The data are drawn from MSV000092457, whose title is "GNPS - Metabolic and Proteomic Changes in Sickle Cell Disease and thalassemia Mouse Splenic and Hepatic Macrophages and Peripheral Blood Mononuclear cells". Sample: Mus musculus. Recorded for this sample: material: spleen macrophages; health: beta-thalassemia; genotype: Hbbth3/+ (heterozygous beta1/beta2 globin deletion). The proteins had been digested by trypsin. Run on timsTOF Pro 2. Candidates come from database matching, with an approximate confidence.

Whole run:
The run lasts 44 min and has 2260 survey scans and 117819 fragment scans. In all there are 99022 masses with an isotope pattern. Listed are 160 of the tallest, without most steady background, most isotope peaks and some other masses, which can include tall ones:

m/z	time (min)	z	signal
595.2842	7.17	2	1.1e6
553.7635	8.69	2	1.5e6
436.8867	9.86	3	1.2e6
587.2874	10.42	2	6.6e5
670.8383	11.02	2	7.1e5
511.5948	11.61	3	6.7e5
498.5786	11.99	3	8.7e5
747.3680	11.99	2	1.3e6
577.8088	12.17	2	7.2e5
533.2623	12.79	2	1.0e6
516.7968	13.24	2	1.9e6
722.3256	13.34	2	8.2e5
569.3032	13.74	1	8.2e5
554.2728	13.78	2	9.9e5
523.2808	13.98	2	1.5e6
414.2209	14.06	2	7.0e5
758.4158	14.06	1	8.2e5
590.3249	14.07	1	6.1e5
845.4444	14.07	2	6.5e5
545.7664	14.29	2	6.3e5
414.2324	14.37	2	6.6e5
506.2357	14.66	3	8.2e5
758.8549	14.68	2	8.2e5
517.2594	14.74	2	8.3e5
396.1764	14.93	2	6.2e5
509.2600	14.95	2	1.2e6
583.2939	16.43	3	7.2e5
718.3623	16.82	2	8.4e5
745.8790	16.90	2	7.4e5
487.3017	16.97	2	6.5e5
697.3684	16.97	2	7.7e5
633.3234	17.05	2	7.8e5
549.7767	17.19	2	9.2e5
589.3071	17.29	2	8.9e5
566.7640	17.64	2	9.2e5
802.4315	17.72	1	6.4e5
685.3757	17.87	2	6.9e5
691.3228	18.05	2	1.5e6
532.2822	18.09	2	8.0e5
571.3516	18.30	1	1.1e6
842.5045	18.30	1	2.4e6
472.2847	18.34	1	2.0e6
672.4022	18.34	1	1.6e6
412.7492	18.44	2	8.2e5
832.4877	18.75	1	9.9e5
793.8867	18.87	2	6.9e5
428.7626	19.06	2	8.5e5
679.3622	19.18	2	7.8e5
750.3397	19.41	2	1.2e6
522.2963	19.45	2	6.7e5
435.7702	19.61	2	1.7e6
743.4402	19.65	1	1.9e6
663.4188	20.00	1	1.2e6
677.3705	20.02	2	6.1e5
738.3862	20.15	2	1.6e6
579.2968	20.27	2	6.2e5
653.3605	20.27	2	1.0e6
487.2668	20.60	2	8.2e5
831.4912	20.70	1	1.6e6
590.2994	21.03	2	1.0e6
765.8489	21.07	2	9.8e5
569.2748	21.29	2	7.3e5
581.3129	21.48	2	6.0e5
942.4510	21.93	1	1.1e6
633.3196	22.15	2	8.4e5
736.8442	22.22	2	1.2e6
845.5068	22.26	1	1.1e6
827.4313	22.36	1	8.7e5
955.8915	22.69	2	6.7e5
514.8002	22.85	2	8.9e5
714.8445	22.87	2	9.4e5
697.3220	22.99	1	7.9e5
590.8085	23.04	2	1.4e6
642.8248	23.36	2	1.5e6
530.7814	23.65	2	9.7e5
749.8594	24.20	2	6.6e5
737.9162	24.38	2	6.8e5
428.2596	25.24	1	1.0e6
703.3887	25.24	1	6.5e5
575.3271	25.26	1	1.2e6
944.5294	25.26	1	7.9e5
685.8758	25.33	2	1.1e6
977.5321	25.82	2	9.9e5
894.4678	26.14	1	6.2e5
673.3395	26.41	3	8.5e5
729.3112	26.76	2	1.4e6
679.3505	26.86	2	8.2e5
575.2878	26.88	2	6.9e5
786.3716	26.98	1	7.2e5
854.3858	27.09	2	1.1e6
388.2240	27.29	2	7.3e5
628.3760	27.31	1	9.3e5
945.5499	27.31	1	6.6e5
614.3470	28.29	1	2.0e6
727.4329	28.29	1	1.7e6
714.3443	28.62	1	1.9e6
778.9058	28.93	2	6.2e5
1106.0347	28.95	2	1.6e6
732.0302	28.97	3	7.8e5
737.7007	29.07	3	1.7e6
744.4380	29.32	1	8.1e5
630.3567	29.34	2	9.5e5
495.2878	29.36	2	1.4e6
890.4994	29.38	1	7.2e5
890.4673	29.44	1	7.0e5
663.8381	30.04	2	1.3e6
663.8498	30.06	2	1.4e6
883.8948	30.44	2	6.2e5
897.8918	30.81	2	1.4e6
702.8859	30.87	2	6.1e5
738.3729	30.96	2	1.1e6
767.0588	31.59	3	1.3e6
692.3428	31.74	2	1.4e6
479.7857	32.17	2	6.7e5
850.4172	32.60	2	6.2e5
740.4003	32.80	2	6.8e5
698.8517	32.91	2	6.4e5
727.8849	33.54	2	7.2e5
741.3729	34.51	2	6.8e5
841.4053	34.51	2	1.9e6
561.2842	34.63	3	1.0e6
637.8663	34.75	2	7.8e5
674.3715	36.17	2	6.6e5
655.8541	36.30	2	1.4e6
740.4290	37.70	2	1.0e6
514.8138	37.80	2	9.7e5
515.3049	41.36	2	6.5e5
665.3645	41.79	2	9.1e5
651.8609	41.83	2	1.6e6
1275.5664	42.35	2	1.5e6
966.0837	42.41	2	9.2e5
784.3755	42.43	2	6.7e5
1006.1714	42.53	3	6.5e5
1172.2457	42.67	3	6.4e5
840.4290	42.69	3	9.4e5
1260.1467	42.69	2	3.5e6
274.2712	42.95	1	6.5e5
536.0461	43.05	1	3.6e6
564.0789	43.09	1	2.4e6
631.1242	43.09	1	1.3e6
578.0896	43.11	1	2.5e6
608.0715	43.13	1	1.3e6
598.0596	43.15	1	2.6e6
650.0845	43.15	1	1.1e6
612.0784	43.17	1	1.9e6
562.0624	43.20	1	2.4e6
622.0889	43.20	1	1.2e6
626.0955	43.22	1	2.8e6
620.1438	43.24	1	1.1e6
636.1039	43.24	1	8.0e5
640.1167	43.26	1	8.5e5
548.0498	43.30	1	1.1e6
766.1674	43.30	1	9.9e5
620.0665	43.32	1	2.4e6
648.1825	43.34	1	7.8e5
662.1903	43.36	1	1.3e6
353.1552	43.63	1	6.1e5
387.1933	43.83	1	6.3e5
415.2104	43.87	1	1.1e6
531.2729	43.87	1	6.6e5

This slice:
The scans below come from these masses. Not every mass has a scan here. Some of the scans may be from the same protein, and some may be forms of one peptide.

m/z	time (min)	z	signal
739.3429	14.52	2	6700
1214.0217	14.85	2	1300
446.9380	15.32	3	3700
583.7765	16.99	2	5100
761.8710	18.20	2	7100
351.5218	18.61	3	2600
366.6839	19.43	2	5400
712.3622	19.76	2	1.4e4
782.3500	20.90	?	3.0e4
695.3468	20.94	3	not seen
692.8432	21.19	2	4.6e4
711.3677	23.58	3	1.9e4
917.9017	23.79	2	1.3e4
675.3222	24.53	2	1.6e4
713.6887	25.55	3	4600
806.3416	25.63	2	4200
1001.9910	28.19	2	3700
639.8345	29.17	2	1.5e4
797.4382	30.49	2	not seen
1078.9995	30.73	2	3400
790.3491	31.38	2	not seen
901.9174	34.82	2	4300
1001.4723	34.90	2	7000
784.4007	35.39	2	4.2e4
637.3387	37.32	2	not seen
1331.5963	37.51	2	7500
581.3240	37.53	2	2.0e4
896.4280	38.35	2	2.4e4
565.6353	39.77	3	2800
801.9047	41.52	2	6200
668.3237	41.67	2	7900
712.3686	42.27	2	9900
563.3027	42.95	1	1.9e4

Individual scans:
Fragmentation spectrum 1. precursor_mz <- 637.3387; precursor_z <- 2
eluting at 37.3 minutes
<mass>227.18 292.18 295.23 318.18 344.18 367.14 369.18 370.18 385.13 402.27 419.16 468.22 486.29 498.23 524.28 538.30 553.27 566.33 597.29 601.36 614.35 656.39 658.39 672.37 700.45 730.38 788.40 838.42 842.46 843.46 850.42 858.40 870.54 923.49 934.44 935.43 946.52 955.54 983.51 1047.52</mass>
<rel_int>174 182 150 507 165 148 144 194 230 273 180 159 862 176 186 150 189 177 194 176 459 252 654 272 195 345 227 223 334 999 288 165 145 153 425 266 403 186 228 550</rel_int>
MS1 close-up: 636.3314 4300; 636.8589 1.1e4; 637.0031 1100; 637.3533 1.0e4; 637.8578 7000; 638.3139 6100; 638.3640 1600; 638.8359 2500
Peptide matches: {"LLLM(ox)DWPELK": "90%"}
From: Structural maintenance of chromosomes flexible hinge domain-containing protein 1 (Smchd1, Q6P5D8)
Peak annotations:
227.18 b2
486.29 y4
672.37 y5
788.40 b6
934.44 y7
983.51 y8-CH4SO
1047.52 y8

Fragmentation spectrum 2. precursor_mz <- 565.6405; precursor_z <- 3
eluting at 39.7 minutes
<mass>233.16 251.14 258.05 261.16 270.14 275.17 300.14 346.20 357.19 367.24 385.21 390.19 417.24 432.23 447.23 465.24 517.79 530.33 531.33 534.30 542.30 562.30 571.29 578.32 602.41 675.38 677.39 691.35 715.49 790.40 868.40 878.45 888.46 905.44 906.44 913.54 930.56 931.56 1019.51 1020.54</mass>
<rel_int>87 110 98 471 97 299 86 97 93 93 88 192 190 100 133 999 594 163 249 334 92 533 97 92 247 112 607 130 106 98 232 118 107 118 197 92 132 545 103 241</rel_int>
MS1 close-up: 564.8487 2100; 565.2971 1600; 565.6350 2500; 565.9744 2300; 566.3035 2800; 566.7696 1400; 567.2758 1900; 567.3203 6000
Peptide matches: {"HLVDPIDDIFLAAQK": "99%"}
From: D-glutamate cyclase, mitochondrial (Dglucy, Q8BH86)
Peak annotations:
233.16 int IF-CO
261.16 int IF
275.17 y2
346.20 y3
417.24 y4
447.23 b4-H2O
465.24 b4
530.33 y5
534.30 a5
562.30 b5
675.38 b6
677.39 y6
790.40 b7
905.44 b8
1020.54 y9

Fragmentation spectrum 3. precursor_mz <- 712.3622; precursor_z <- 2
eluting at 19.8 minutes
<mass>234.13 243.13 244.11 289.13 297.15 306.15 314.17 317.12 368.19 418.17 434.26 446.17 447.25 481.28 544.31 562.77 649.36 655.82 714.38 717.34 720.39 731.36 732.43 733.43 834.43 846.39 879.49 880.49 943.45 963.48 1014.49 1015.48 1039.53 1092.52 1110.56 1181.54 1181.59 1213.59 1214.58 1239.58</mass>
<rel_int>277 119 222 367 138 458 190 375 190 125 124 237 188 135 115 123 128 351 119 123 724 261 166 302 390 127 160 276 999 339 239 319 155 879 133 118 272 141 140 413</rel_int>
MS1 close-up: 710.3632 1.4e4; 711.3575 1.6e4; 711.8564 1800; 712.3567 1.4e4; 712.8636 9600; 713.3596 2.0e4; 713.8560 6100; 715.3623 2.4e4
Peptide matches: {"LPAQAPDLEDAQR": "95%"}
From: FYVE, RhoGEF and PH domain-containing protein 2 (Fgd2, Q8BY35)
Peak annotations:
368.19 int PAQA
481.28 b5
562.77 y10-H2O++
655.82 y12++
731.36 y6
846.39 y7
943.45 y8
1014.49 y9
1213.59 y11
Likely interfering peptide: IEAAC(cam)FATIKDGK, 2+, precursor 712.37. Ions: b2 243.13, y4 447.25, y8 879.49, y9 1039.53, y10 1110.56, y11 1181.59

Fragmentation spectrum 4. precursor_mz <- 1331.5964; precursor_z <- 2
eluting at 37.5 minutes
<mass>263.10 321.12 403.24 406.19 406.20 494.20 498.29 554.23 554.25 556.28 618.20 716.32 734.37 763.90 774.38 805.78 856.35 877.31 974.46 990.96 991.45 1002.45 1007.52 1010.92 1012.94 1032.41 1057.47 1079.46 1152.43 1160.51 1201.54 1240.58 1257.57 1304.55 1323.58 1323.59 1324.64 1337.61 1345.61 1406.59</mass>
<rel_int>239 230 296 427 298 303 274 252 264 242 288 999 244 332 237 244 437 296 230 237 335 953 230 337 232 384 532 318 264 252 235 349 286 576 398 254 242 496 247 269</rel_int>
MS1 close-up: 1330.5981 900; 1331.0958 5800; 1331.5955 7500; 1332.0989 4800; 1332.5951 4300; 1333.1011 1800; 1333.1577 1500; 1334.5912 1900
Peptide matches: {"SSSTAYM(ox)LLSSLTSEDSAVYFC(cam)AR": "30%", "SSSTAYMQLSSLTSEDSAVYFC(cam)AR selected as M+1": "25%"}
More than one sequence is compatible with the scan.
From: Immunoglobulin heavy variable 1-75 (Ighv1-75, A0A075B5Y2), if the peptide is right
Peak annotations, assuming the first:
406.19 y3
716.32 y5
1057.47 b10
1304.55 y11

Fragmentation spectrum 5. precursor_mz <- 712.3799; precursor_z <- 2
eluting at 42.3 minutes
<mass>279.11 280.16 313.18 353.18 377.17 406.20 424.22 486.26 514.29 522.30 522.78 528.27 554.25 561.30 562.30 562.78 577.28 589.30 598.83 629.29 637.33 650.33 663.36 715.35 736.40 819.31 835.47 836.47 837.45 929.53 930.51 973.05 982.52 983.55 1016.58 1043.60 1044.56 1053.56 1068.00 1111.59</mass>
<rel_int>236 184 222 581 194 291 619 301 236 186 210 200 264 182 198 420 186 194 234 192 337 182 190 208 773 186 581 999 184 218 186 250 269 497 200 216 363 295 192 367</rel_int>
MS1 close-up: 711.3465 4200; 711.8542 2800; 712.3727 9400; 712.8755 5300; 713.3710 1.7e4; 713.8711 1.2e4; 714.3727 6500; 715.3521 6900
Peptide matches: {"EALGAFVVFDISR": "90%"}
From: Ras-related protein Rab-32 (Rab32, Q9CZE3)
Peak annotations:
353.18 b4-H2O
424.22 b5-H2O
561.30 a6
589.30 b6
637.33 y5
736.40 y6
835.47 y7
982.52 y8
1053.56 y9

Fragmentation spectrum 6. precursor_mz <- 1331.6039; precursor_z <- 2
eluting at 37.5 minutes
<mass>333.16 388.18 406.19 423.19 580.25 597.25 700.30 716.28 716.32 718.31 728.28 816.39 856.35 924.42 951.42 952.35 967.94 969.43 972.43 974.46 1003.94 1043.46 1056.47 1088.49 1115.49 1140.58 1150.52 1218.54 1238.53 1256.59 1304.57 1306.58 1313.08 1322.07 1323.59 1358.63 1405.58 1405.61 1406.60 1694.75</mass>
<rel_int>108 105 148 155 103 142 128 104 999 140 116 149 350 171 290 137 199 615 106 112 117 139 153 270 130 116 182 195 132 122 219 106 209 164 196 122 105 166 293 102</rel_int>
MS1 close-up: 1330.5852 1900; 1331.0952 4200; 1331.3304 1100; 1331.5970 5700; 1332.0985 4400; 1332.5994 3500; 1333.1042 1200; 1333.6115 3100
Peptide matches: {"SSSTAYMQLSSLTSEDSAVYFC(cam)AR selected as M+1": "80%", "SSSTAYM(ox)LLSSLTSEDSAVYFC(cam)AR": "10%"}
More than one sequence is compatible with the scan.
From: Ig-like domain-containing protein (Q9D8L4), if the peptide is right
Peak annotations, assuming the first:
406.19 y3
423.19 int STAY
597.25 b6
700.30 a7
716.32 y5
728.28 b7
856.35 b8
951.42 b9-H2O
969.43 b9
1056.47 b10
1088.49 y9
1256.59 b12
1304.57 y11
1322.07 precursor-H2O++
1405.61 y12

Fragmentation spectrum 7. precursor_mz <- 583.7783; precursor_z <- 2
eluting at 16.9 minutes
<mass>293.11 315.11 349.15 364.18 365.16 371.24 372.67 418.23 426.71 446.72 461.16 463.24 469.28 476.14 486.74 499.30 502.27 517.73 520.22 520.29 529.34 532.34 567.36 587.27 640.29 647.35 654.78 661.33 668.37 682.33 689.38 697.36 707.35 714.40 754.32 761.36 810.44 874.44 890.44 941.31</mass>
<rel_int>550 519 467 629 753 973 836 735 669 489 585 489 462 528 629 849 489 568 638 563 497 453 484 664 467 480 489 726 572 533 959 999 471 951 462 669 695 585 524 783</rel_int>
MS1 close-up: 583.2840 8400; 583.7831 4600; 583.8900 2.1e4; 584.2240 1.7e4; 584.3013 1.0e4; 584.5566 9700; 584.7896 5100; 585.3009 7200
Peptide matches: {"YEIM(ox)DGAPVR": "90%"}
From: Vacuolar protein sorting-associated protein 26B (Vps26b, Q8C0E2)
Peak annotations:
293.11 b2
371.24 y3
372.67 y7-NH3++
499.30 y5
697.36 y7-CH4SO
761.36 y7
810.44 y8-CH4SO
874.44 y8

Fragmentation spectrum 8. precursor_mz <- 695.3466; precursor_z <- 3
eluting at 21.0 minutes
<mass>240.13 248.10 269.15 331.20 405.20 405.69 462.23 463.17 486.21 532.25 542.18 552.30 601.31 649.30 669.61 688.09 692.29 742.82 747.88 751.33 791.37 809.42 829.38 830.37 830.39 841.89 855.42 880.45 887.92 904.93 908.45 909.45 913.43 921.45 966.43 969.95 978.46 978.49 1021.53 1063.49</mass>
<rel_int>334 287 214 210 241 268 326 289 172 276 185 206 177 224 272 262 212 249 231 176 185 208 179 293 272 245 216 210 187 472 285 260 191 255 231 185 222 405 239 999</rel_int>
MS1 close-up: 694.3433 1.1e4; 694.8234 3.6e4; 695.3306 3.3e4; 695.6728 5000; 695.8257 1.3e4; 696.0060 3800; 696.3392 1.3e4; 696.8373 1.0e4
Peptide matches: {"KFFQEEVIPHHTEWEK": "99%"}
From: Long-chain specific acyl-CoA dehydrogenase, mitochondrial (Acadl, P51174)
Peak annotations:
405.20 b6++
462.23 y3
486.21 int QEEV
532.25 y8++
791.37 b6-H2O
829.38 y6
880.45 a7
904.93 b14++
908.45 b7
966.43 y7
969.95 y15-NH3++
978.46 y15++
1021.53 b8
1063.49 y8

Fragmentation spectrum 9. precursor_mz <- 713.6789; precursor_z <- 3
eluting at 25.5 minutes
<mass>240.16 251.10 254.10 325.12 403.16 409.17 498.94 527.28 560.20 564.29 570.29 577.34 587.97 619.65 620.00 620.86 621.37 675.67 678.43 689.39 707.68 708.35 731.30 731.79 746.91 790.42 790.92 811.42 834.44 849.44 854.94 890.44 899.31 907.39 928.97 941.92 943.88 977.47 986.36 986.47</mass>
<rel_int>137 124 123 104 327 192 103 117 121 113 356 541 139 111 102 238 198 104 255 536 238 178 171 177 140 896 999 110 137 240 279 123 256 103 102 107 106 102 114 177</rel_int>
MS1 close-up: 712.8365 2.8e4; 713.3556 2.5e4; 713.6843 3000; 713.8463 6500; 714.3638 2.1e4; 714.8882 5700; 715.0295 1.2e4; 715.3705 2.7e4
Peptide matches: {"(pyro)-QGDFESDHSGYVRPLPVPR": "90%"}
From: Structural maintenance of chromosomes flexible hinge domain-containing protein 1 (Smchd1, Q6P5D8)
Peak annotations:
560.20 b5
577.34 y10++
620.86 y11++
678.43 y6
689.39 y12++
707.68 precursor-H2O+++
731.30 b13++
746.91 y13++
790.42 y14++
790.92 y14++ 13C
854.94 y15++
899.31 b8
977.47 y17-NH3++
986.36 b9

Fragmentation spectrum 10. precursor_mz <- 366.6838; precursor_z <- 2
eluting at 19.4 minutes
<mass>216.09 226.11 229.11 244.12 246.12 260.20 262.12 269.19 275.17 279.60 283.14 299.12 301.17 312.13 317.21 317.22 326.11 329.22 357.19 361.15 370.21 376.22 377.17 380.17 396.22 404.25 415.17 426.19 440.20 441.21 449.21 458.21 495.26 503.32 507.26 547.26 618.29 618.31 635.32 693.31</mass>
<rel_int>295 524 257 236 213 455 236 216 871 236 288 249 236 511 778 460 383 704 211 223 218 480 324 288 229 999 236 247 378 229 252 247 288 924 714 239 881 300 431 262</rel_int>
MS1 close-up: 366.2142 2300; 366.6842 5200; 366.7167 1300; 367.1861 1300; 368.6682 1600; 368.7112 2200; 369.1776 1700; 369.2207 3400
Peptide matches: {"PQMTAGK": "90%"}
From: Long-chain specific acyl-CoA dehydrogenase, mitochondrial (Acadl, P51174)
Peak annotations:
226.11 b2
275.17 y3
361.15 int QMT
376.22 y4
440.20 b4-H2O
458.21 b4
507.26 y5
618.29 y6-NH3
635.32 y6

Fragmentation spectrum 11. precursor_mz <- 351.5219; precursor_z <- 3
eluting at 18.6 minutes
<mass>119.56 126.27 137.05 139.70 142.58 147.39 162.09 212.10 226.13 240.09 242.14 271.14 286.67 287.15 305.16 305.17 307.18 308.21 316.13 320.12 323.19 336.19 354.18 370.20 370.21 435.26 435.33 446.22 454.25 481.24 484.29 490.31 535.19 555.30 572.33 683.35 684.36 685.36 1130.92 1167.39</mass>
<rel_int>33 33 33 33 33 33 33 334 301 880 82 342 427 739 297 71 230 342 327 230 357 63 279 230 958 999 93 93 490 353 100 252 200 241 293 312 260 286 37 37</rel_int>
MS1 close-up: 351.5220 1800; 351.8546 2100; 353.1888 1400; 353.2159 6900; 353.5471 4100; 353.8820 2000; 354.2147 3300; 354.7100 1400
Peptide matches: {"NGVVELM(ox)FK": "50%"}
From: Cytosolic carboxypeptidase 1 (Agtpbp1, Q641K1), if the peptide is right
Peak annotations:
271.14 b3
370.21 b4
481.24 b5-H2O
683.35 y5

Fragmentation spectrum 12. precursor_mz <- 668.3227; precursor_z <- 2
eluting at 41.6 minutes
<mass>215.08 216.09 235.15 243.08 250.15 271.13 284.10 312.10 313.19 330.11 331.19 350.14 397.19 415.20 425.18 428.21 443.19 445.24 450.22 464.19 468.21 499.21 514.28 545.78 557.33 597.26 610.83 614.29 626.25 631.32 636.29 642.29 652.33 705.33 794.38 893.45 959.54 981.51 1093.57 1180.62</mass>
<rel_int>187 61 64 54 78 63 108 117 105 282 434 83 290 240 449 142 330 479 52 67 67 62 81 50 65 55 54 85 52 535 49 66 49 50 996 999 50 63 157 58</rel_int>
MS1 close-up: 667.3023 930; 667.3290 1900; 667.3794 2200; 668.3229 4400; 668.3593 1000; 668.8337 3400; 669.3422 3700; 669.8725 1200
Peptide matches: {"C(pyrocam)VSIVYWNPSK": "75%"}
From: C-type lectin domain family 6 member A (Clec6a, Q9JKF4), if the peptide is right
Peak annotations:
215.08 a2
243.08 b2
312.10 b3-H2O
313.19 y3-H2O
330.11 b3
331.19 y3
415.20 a4
425.18 b4-H2O
428.21 y4-NH3
443.19 b4
445.24 y4
464.19 int YWN
614.29 y5-NH3
631.32 y5
705.33 b6
794.38 y6
893.45 y7
1093.57 y9

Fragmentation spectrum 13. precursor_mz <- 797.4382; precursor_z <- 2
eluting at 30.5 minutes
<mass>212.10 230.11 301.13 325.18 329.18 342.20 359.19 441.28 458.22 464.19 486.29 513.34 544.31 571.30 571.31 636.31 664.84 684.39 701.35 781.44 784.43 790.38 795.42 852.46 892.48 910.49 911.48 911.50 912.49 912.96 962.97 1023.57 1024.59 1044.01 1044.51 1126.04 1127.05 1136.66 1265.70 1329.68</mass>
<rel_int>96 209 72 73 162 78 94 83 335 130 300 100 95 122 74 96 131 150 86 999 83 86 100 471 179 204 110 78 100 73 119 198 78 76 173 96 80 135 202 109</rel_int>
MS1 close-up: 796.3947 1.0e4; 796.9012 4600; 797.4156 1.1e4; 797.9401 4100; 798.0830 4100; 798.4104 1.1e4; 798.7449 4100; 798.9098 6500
Peptide matches: {"TQVELLEPPTPELK": "99%"}
From: Glycogen [starch] synthase, muscle (Gys1, Q9Z1E4)
Peak annotations:
212.10 b2-H2O
230.11 b2
329.18 b3
342.20 int VEL
458.22 b4
486.29 y4
571.31 b5
684.39 b6
781.44 y7
795.42 b7-H2O
892.48 b8-H2O
910.49 b8
1023.57 y9
1136.66 y10
1265.70 y11

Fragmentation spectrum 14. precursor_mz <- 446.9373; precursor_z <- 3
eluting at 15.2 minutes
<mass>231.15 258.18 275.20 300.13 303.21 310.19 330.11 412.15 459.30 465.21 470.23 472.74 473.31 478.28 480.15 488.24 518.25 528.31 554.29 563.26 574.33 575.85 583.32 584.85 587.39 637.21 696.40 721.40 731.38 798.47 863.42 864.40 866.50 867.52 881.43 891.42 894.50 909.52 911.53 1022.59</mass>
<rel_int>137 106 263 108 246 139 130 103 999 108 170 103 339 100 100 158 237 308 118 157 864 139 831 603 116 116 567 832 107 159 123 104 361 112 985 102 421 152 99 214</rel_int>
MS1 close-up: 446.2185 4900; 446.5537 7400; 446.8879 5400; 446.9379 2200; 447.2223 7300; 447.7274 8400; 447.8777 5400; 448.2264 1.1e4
Peptide matches: {"GIITRPDLPTKK": "90%"}
From: Structural maintenance of chromosomes flexible hinge domain-containing protein 1 (Smchd1, Q6P5D8)
Peak annotations:
258.18 y2-NH3
275.20 y2
470.23 int TRPD
473.31 y4
528.31 y9++
575.85 y10-H2O++
584.85 y10++
798.47 y7
866.50 b8
Likely interfering peptide: LEAM(ox)C(cam)FDGVKR, 3+, precursor 447.88. Ions: y2 303.21, y4 459.30, y5 574.33, y6 721.40, y7 881.43

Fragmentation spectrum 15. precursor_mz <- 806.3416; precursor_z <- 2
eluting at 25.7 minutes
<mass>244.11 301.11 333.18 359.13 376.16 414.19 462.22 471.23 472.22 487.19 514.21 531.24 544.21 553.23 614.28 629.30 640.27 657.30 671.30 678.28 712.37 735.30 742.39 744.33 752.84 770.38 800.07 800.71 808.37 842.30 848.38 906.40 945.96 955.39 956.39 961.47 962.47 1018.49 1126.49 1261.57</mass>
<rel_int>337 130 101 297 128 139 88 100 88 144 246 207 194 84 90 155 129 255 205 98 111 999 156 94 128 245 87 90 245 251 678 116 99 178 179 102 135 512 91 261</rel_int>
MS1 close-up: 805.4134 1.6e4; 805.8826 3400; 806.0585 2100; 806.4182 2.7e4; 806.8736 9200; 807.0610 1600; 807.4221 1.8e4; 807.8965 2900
Peptide matches: {"GWDQGLLGM(diox)C(cam)EGEK": "90%"}
From: Peptidyl-prolyl cis-trans isomerase FKBP2 (Fkbp2, P45878)
Peak annotations:
244.11 b2
301.11 int DQG
333.18 y3
359.13 b3
462.22 y4
487.19 b4
544.21 b5
629.30 a6
640.27 b6-NH3
657.30 b6
742.39 a7
770.38 b7
842.30 y7
955.39 y8
956.39 y8 13C

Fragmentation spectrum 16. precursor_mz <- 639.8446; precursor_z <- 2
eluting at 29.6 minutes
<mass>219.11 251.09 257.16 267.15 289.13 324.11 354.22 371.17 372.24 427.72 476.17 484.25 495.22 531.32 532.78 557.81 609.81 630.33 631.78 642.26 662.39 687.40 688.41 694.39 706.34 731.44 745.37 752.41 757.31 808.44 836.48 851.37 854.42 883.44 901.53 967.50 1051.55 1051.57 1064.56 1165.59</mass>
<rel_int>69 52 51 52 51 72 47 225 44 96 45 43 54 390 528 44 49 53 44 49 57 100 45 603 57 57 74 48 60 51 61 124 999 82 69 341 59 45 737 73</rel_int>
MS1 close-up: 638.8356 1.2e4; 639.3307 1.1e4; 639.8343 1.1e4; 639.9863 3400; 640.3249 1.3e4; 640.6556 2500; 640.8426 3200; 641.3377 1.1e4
Peptide matches: {"TLPLC(cam)YGSIVR": "99%"}
From: Structural maintenance of chromosomes flexible hinge domain-containing protein 1 (Smchd1, Q6P5D8)
Peak annotations:
257.16 y2-NH3
371.17 int PLC(cam)
427.72 y7++
484.25 y8++
531.32 y5
532.78 y9++
694.39 y6
854.42 y7
967.50 y8
1064.56 y9

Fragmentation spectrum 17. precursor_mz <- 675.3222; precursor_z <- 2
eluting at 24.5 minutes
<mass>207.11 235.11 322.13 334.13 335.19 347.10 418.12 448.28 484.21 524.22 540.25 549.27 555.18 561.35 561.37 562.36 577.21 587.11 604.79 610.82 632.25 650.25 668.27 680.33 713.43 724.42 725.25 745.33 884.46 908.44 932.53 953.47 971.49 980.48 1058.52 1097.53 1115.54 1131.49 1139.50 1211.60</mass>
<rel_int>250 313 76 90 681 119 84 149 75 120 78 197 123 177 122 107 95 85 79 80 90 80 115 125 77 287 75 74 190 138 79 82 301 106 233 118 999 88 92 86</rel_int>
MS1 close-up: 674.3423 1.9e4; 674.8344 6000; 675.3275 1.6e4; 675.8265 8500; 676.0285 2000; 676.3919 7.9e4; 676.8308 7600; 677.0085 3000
Peptide matches: {"SFGSSC(cam)YLISTK": "99%"}
From: C-type lectin domain family 6 member A (Clec6a, Q9JKF4)
Peak annotations:
207.11 a2
235.11 b2
448.28 y4
524.22 int SC(cam)YL
549.27 y10-H2O++
561.37 y5
724.42 y6
884.46 y7
953.47 y8-H2O
971.49 y8
1058.52 y9
1097.53 y10-H2O
1115.54 y10

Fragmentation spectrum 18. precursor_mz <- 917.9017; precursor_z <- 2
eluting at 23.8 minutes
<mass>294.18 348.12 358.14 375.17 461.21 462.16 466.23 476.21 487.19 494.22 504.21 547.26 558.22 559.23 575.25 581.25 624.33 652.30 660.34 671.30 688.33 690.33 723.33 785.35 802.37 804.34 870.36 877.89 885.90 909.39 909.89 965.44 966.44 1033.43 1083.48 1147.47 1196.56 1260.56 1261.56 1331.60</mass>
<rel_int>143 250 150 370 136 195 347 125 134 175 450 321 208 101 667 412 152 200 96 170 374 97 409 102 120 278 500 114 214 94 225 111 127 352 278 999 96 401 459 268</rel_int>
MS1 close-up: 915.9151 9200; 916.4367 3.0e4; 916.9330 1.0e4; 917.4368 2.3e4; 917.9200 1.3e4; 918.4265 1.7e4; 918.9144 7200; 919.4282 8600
Peptide matches: {"LNM(ox)EAINYM(ox)AADGDFK": "99%"}
From: Galectin-1 (Lgals1, P16045)
Peak annotations:
294.18 y2
348.12 int M(ox)EA
358.14 b3-NH3
375.17 b3
461.21 int M(ox)EAI
462.16 int NM(ox)EA
466.23 y4
476.21 a4
487.19 b4-NH3
504.21 b4
547.26 a5
558.22 b5-NH3
575.25 b5
581.25 y5
624.33 b6-CH4SO
652.30 y6
660.34 a6
671.30 b6-NH3
688.33 b6
723.33 y7
785.35 b7-NH3
802.37 b7
804.34 y14++
870.36 y8
885.90 precursor-CH4SO++
909.39 precursor-NH3++
965.44 b8
966.44 b8 13C
1033.43 y9
1147.47 y10
1196.56 y11-CH4SO
1260.56 y11
1261.56 y11 13C
1331.60 y12

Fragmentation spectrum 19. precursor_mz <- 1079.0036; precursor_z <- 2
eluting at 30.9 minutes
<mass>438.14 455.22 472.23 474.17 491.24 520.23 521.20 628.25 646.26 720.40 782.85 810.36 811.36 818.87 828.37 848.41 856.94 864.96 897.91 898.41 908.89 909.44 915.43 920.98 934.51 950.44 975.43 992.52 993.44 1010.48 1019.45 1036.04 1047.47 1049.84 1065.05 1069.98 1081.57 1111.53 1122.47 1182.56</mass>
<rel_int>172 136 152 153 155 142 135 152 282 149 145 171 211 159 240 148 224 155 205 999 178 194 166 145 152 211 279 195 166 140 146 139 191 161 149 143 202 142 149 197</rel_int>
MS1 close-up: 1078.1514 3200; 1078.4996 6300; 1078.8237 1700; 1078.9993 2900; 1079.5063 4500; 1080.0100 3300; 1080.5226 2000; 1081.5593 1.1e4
Peptide matches: {"ESTEAQSLEATYENLEQSK": "90%"}
From: MIA SH3 domain ER export factor 2 (Mia2, H3BKH2)
Peak annotations:
628.25 b6-H2O
646.26 b6
828.37 b8-H2O
975.43 b9
993.44 y8-NH3
1010.48 y8
1069.98 precursor-H2O++
1111.53 y9
1182.56 y10

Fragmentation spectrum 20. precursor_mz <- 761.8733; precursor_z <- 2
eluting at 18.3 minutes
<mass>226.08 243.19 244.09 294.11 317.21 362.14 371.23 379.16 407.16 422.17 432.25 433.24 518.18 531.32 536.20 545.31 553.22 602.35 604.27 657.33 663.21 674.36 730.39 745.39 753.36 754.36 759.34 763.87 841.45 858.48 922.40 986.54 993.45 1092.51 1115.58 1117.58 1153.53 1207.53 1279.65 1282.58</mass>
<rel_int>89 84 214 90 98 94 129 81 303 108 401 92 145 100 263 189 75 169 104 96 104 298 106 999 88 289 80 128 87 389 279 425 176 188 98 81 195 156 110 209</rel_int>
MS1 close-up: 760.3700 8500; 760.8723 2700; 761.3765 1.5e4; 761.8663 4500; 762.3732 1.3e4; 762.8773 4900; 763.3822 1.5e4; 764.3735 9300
Peptide matches: unknown
Several fragments fit a peptide of similar m/z: KLENC(cam)NYAVDLGK, 2+, precursor 762.38. Ions: b3 371.23, y4 432.25, y6 602.35, b7 922.40, b8 993.45, b9 1092.51, y10 1153.53, y11 1282.58

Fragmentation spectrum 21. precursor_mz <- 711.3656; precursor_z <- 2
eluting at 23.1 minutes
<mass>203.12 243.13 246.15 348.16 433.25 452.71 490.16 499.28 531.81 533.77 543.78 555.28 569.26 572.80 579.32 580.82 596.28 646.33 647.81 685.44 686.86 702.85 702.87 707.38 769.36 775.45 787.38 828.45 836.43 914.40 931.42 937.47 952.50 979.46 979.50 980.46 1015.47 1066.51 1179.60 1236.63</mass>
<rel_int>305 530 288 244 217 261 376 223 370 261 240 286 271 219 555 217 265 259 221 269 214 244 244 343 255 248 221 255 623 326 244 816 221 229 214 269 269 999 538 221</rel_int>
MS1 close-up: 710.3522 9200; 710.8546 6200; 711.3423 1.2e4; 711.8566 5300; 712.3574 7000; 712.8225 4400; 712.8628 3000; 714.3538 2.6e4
Peptide matches: {"ELLETEQAYVAR": "99%"}
From: FYVE, RhoGEF and PH domain-containing protein 2 (Fgd2, Q8BY35)
Peak annotations:
243.13 b2
246.15 y2
533.77 y9++
579.32 y5
702.85 precursor-NH3++
707.38 y6
836.43 y7
937.47 y8
1066.51 y9
1179.60 y10

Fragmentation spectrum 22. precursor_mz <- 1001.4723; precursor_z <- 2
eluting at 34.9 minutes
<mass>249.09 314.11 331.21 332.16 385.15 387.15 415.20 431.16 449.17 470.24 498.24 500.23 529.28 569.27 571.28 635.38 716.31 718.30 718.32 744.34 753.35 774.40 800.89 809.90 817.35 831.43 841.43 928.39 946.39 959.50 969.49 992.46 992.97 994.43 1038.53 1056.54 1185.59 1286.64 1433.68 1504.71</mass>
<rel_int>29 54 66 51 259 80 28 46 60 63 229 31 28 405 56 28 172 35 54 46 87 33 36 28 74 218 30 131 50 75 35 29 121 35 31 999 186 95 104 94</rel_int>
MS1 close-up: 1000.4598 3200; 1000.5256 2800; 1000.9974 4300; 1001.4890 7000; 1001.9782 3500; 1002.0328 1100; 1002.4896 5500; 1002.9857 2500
Peptide matches: {"C(pyrocam)IGAIAM(ox)TEPGAGSDLQGVR": "70%"}
From: Long-chain specific acyl-CoA dehydrogenase, mitochondrial (Acadl, P51174), if the peptide is right
Peak annotations:
249.09 int M(ox)T
314.11 b3
331.21 y3
332.16 int IAM(ox)
385.15 b4
470.24 a5
498.24 b5
569.27 b6
716.31 b7
744.34 y15-NH3++
753.35 b8-CH4SO
774.40 y7
800.89 y16-NH3++
817.35 b8
831.43 y8
928.39 b9-H2O
946.39 b9
959.50 y10
992.46 precursor-H2O++
992.97 precursor-NH3++
1038.53 y11-H2O
1056.54 y11
1185.59 y12
1286.64 y13
1433.68 y14
1504.71 y15

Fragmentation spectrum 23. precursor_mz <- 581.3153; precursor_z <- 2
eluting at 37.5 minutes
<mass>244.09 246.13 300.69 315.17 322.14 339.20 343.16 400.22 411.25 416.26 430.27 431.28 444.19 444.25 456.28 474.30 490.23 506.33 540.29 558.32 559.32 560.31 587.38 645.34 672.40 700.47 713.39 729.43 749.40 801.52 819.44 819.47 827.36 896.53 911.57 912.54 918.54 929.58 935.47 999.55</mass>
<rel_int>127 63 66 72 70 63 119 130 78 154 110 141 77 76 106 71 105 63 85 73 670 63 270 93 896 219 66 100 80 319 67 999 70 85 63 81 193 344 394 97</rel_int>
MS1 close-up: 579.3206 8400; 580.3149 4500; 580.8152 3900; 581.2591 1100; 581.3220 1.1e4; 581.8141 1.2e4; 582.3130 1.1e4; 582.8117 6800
Peptide matches: {"GADVFLEALAR": "99%"}
From: Glycogen [starch] synthase, muscle (Gys1, Q9Z1E4)
Peak annotations:
244.09 b3
315.17 a4
343.16 b4
490.23 b5
559.32 y5
672.40 y6
819.47 y7
918.54 y8

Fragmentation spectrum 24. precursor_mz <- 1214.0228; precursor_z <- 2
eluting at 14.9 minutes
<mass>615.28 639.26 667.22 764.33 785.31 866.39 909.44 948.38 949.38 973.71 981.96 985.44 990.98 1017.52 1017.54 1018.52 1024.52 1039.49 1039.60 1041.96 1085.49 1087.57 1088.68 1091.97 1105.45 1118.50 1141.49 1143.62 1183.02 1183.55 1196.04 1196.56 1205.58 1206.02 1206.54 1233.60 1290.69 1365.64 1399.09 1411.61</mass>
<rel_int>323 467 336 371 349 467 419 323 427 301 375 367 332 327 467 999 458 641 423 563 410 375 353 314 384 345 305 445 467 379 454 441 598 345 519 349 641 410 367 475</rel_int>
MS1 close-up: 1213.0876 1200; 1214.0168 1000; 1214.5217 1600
Peptide matches: none found

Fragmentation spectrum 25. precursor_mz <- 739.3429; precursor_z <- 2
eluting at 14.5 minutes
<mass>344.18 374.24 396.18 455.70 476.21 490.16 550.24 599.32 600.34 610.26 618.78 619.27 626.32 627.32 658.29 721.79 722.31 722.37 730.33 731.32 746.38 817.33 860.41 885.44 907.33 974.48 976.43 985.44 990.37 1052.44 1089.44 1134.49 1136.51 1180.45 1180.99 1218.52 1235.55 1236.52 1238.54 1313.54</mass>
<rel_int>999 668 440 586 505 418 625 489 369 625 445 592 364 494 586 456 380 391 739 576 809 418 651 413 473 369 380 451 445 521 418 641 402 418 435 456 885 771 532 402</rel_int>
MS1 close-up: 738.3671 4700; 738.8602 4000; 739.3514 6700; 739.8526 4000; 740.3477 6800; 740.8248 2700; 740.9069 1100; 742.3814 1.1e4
Peptide matches: {"EITC(cam)NNFDHTVK": "99%"}
From: Structural maintenance of chromosomes flexible hinge domain-containing protein 1 (Smchd1, Q6P5D8)
Peak annotations:
344.18 b3
599.32 y5
730.33 precursor-H2O++
746.38 y6
860.41 y7
974.48 y8
1134.49 y9
1218.52 y10-NH3
1235.55 y10
1313.54 b11-H2O

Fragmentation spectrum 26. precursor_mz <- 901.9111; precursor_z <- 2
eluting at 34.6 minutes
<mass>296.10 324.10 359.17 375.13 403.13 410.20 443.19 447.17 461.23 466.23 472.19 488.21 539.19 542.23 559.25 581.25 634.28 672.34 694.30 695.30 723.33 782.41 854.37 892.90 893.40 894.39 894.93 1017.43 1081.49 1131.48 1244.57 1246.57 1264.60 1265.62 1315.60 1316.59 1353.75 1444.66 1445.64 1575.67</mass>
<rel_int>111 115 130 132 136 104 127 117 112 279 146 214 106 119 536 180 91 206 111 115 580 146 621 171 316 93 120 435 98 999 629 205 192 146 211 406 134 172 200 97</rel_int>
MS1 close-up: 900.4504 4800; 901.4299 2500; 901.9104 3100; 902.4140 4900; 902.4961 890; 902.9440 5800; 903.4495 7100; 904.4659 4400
Relative to scan 18, the neutral mass is about 31.98 Da lighter. The peaks in common include that scan's y4, y5 and y7.
Peptide matches: {"LNMEAINYMAADGDFK": "99%"}
From: Galectin-1 (Lgals1, P16045)
Peak annotations:
359.17 b3
375.13 int NME
466.23 y4
488.21 b4
542.23 b5-NH3
559.25 b5
581.25 y5
634.28 y6-H2O
672.34 b6
723.33 y7
854.37 y8
892.90 precursor-H2O++
893.40 precursor-NH3++
1017.43 y9
1131.48 y10
1244.57 y11
1315.60 y12
1444.66 y13
1575.67 y14

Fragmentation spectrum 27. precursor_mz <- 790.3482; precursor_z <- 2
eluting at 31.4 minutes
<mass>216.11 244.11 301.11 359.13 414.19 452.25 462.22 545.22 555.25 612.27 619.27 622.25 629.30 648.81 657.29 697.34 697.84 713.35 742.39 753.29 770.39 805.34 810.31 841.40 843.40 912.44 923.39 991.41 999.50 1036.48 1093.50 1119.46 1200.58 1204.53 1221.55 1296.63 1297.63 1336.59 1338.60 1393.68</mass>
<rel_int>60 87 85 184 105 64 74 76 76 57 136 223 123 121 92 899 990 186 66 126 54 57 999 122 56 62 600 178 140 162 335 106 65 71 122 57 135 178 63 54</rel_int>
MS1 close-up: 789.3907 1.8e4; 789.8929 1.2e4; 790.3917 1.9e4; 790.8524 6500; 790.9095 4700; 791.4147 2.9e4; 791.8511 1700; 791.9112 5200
Against scan 15, this peptide measures about 31.99 Da lighter. Shared peaks include scan 15's b2, b3, b6, b7 and y4. Shifted by that mass: scan 15's y7 to 810.31, y8 to 923.39.
Peptide matches: {"GWDQGLLGMC(cam)EGEK": "99%"}
From: Peptidyl-prolyl cis-trans isomerase FKBP2 (Fkbp2, P45878)
Peak annotations:
216.11 a2
244.11 b2
359.13 b3
414.19 int DQGL
462.22 y4
622.25 y5
629.30 a6
657.29 b6
742.39 a7
753.29 y6
770.39 b7
810.31 y7
923.39 y8
1036.48 y9
1093.50 y10
1204.53 y11-NH3
1221.55 y11
1336.59 y12

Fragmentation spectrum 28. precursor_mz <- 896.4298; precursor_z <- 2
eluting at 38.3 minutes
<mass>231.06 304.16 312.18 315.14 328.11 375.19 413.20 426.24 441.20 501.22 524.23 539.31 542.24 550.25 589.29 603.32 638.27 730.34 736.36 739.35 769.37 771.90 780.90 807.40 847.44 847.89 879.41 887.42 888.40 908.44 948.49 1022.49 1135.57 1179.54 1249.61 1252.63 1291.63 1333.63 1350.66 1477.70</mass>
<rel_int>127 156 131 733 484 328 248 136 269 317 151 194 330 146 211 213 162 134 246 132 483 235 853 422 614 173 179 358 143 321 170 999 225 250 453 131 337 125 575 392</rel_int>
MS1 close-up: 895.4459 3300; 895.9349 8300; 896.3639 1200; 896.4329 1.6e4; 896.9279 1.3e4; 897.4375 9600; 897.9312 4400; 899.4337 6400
Peptide matches: {"DDPLTNLNTAFDVAER selected as M+1": "90%"}
From: Alpha-actinin-1 (Actn1, Q7TPR4)
Peak annotations:
231.06 b2
328.11 b3
375.19 y3
413.20 a4
426.24 int PLTN
441.20 b4
524.23 b5-H2O
539.31 int PLTNL
542.24 b5
589.29 y5
638.27 b6-H2O
736.36 y6
769.37 b7
771.90 y14-H2O++
780.90 y14++
807.40 y7
887.42 precursor-NH3++
908.44 y8
1022.49 y9
1135.57 y10
1249.61 y11
1333.63 y12-NH3
1350.66 y12

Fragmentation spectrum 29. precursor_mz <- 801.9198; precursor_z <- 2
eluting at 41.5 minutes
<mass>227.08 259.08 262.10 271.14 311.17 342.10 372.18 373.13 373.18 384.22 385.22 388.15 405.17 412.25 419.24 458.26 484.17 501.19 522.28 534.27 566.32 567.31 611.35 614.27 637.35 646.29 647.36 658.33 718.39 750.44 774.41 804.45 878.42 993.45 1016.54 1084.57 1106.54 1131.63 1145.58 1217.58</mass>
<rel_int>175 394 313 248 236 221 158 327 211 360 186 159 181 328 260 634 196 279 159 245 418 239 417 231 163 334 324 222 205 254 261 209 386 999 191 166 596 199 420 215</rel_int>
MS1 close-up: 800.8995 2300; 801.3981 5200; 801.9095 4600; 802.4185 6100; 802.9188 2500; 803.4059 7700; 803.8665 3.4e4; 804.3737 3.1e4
Peptide matches: {"AQALVQYLEEPLTQ": "90%"}
From: Ragulator complex protein LAMTOR2 (Lamtor2, Q9JHS3)
Peak annotations:
271.14 b3
372.18 int LEE
384.22 b4
412.25 int QALV
458.26 y4
611.35 b6
774.41 b7
1016.54 b9
1145.58 b10

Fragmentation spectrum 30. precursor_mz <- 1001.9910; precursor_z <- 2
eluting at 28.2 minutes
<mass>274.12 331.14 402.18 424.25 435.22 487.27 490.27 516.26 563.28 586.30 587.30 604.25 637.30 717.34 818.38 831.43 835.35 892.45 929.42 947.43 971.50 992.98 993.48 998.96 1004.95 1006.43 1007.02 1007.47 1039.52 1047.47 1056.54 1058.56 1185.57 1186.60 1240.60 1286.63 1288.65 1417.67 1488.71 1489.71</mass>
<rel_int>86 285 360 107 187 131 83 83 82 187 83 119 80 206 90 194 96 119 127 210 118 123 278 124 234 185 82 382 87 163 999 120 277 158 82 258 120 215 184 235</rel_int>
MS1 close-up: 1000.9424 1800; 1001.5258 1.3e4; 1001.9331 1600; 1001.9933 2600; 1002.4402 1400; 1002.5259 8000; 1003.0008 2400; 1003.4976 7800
Peptide matches: {"C(cam)IGAIAMTEPGAGSDLQGVR": "90%"}
From: Long-chain specific acyl-CoA dehydrogenase, mitochondrial (Acadl, P51174)
Peak annotations:
274.12 b2
331.14 b3
402.18 b4
586.30 b6
717.34 b7
818.38 b8
831.43 y8
929.42 b9-H2O
947.43 b9
992.98 precursor-H2O++
993.48 precursor-NH3++
1039.52 y11-NH3
1056.54 y11
1185.57 y12
1286.63 y13
1417.67 y14
1488.71 y15
1489.71 y15 13C

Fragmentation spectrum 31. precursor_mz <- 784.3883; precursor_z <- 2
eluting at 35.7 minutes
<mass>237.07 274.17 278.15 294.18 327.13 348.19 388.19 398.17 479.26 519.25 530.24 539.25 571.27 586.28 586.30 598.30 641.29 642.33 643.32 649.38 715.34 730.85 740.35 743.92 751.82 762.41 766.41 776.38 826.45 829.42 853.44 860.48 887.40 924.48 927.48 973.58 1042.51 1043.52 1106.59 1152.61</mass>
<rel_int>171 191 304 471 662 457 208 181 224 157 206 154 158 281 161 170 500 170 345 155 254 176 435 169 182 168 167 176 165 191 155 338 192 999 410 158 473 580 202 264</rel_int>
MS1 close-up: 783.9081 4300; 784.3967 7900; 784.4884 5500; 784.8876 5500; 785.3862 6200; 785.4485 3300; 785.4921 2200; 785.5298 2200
Peptide matches: {"(pyro)-ESQAKDVIEEYFK": "70%"}
From: Small ribosomal subunit protein eS12 (Rps12, P63323), if the peptide is right
Peak annotations:
294.18 y2
327.13 b3
398.17 b4
586.28 y4
641.29 b6
715.34 y5
740.35 b7
853.44 b8
927.48 y7
1042.51 y8
1043.52 y8 13C
1152.61 y9-H2O

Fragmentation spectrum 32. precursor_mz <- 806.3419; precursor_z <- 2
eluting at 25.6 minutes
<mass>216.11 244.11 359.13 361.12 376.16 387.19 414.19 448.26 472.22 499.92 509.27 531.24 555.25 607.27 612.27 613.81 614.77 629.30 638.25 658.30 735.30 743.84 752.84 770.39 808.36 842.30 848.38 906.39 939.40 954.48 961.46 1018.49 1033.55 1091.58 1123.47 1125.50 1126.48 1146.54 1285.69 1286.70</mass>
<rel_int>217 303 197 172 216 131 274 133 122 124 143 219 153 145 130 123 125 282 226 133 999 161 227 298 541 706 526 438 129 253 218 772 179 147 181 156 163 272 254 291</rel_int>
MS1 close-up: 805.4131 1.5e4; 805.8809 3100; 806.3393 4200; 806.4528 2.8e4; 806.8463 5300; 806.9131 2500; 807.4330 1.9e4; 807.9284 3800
Peptide matches: {"GWDQGLLGM(diox)C(cam)EGEK": "30%"}
From: Peptidyl-prolyl cis-trans isomerase FKBP2 (Fkbp2, P45878), if the peptide is right
Peak annotations:
216.11 a2
244.11 b2
359.13 b3
770.39 b7
842.30 y7
1125.50 y10

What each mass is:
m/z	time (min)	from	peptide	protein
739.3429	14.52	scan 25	EITC(cam)NNFDHTVK	Smchd1
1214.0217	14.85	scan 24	not assigned	-
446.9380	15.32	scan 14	GIITRPDLPTKK	Smchd1
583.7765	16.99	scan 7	YEIM(ox)DGAPVR	Vps26b
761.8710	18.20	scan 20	not assigned	-
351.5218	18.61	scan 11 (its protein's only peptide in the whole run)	NGVVELM(ox)FK (only a guess)	Agtpbp1, if the peptide is right (rests on one peptide)
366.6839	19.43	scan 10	PQMTAGK	Acadl
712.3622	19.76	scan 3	LPAQAPDLEDAQR	Fgd2
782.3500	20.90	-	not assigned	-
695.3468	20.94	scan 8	KFFQEEVIPHHTEWEK	Acadl
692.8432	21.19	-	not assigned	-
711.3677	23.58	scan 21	ELLETEQAYVAR	Fgd2
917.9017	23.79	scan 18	LNM(ox)EAINYM(ox)AADGDFK	Lgals1
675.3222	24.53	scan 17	SFGSSC(cam)YLISTK	Clec6a
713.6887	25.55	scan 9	(pyro)-QGDFESDHSGYVRPLPVPR	Smchd1
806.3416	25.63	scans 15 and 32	GWDQGLLGM(diox)C(cam)EGEK	Fkbp2
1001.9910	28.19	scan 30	C(cam)IGAIAMTEPGAGSDLQGVR	Acadl
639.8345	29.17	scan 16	TLPLC(cam)YGSIVR	Smchd1
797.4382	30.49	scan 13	TQVELLEPPTPELK	Gys1
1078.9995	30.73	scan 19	ESTEAQSLEATYENLEQSK	Mia2
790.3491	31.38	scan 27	GWDQGLLGMC(cam)EGEK	Fkbp2
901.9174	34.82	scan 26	LNMEAINYMAADGDFK	Lgals1
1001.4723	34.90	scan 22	C(pyrocam)IGAIAM(ox)TEPGAGSDLQGVR (uncertain)	Acadl, if the peptide is right
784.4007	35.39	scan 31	(pyro)-ESQAKDVIEEYFK (uncertain)	Rps12, if the peptide is right
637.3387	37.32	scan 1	LLLM(ox)DWPELK	Smchd1
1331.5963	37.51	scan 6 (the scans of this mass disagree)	SSSTAYMQLSSLTSEDSAVYFC(cam)AR selected as M+1 (uncertain)	Ig-like domain-containing protein (Q9D8L4), if the peptide is right
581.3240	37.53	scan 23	GADVFLEALAR	Gys1
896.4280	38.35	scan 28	DDPLTNLNTAFDVAER selected as M+1	Actn1
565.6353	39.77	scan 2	HLVDPIDDIFLAAQK	Dglucy
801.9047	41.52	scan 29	AQALVQYLEEPLTQ	Lamtor2
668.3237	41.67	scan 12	C(pyrocam)VSIVYWNPSK (uncertain)	Clec6a, if the peptide is right
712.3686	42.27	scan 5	EALGAFVVFDISR	Rab32
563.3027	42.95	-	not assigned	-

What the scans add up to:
- Scans 1, 9, 14, 16 and 25: 5 peptides of Structural maintenance of chromosomes flexible hinge domain-containing protein 1 (Smchd1, Q6P5D8). These scans cover residues 81-92, 208-226, 581-592, 620-630 and 1258-1267 of its 2007 residues.
- Scans 3 and 21: 2 peptides of FYVE, RhoGEF and PH domain-containing protein 2 (Fgd2, Q8BY35). These scans cover residues 109-120 and 263-275 of its 655 residues.
- Scans 8, 10 and 30: 3 peptides of Long-chain specific acyl-CoA dehydrogenase, mitochondrial (Acadl, P51174). These scans cover residues 66-81 and 159-185 of its 430 residues. Scan 22 may belong here too.
- Scans 13 and 23: 2 peptides of Glycogen [starch] synthase, muscle (Gys1, Q9Z1E4). These scans cover residues 75-88 and 338-348 of its 738 residues.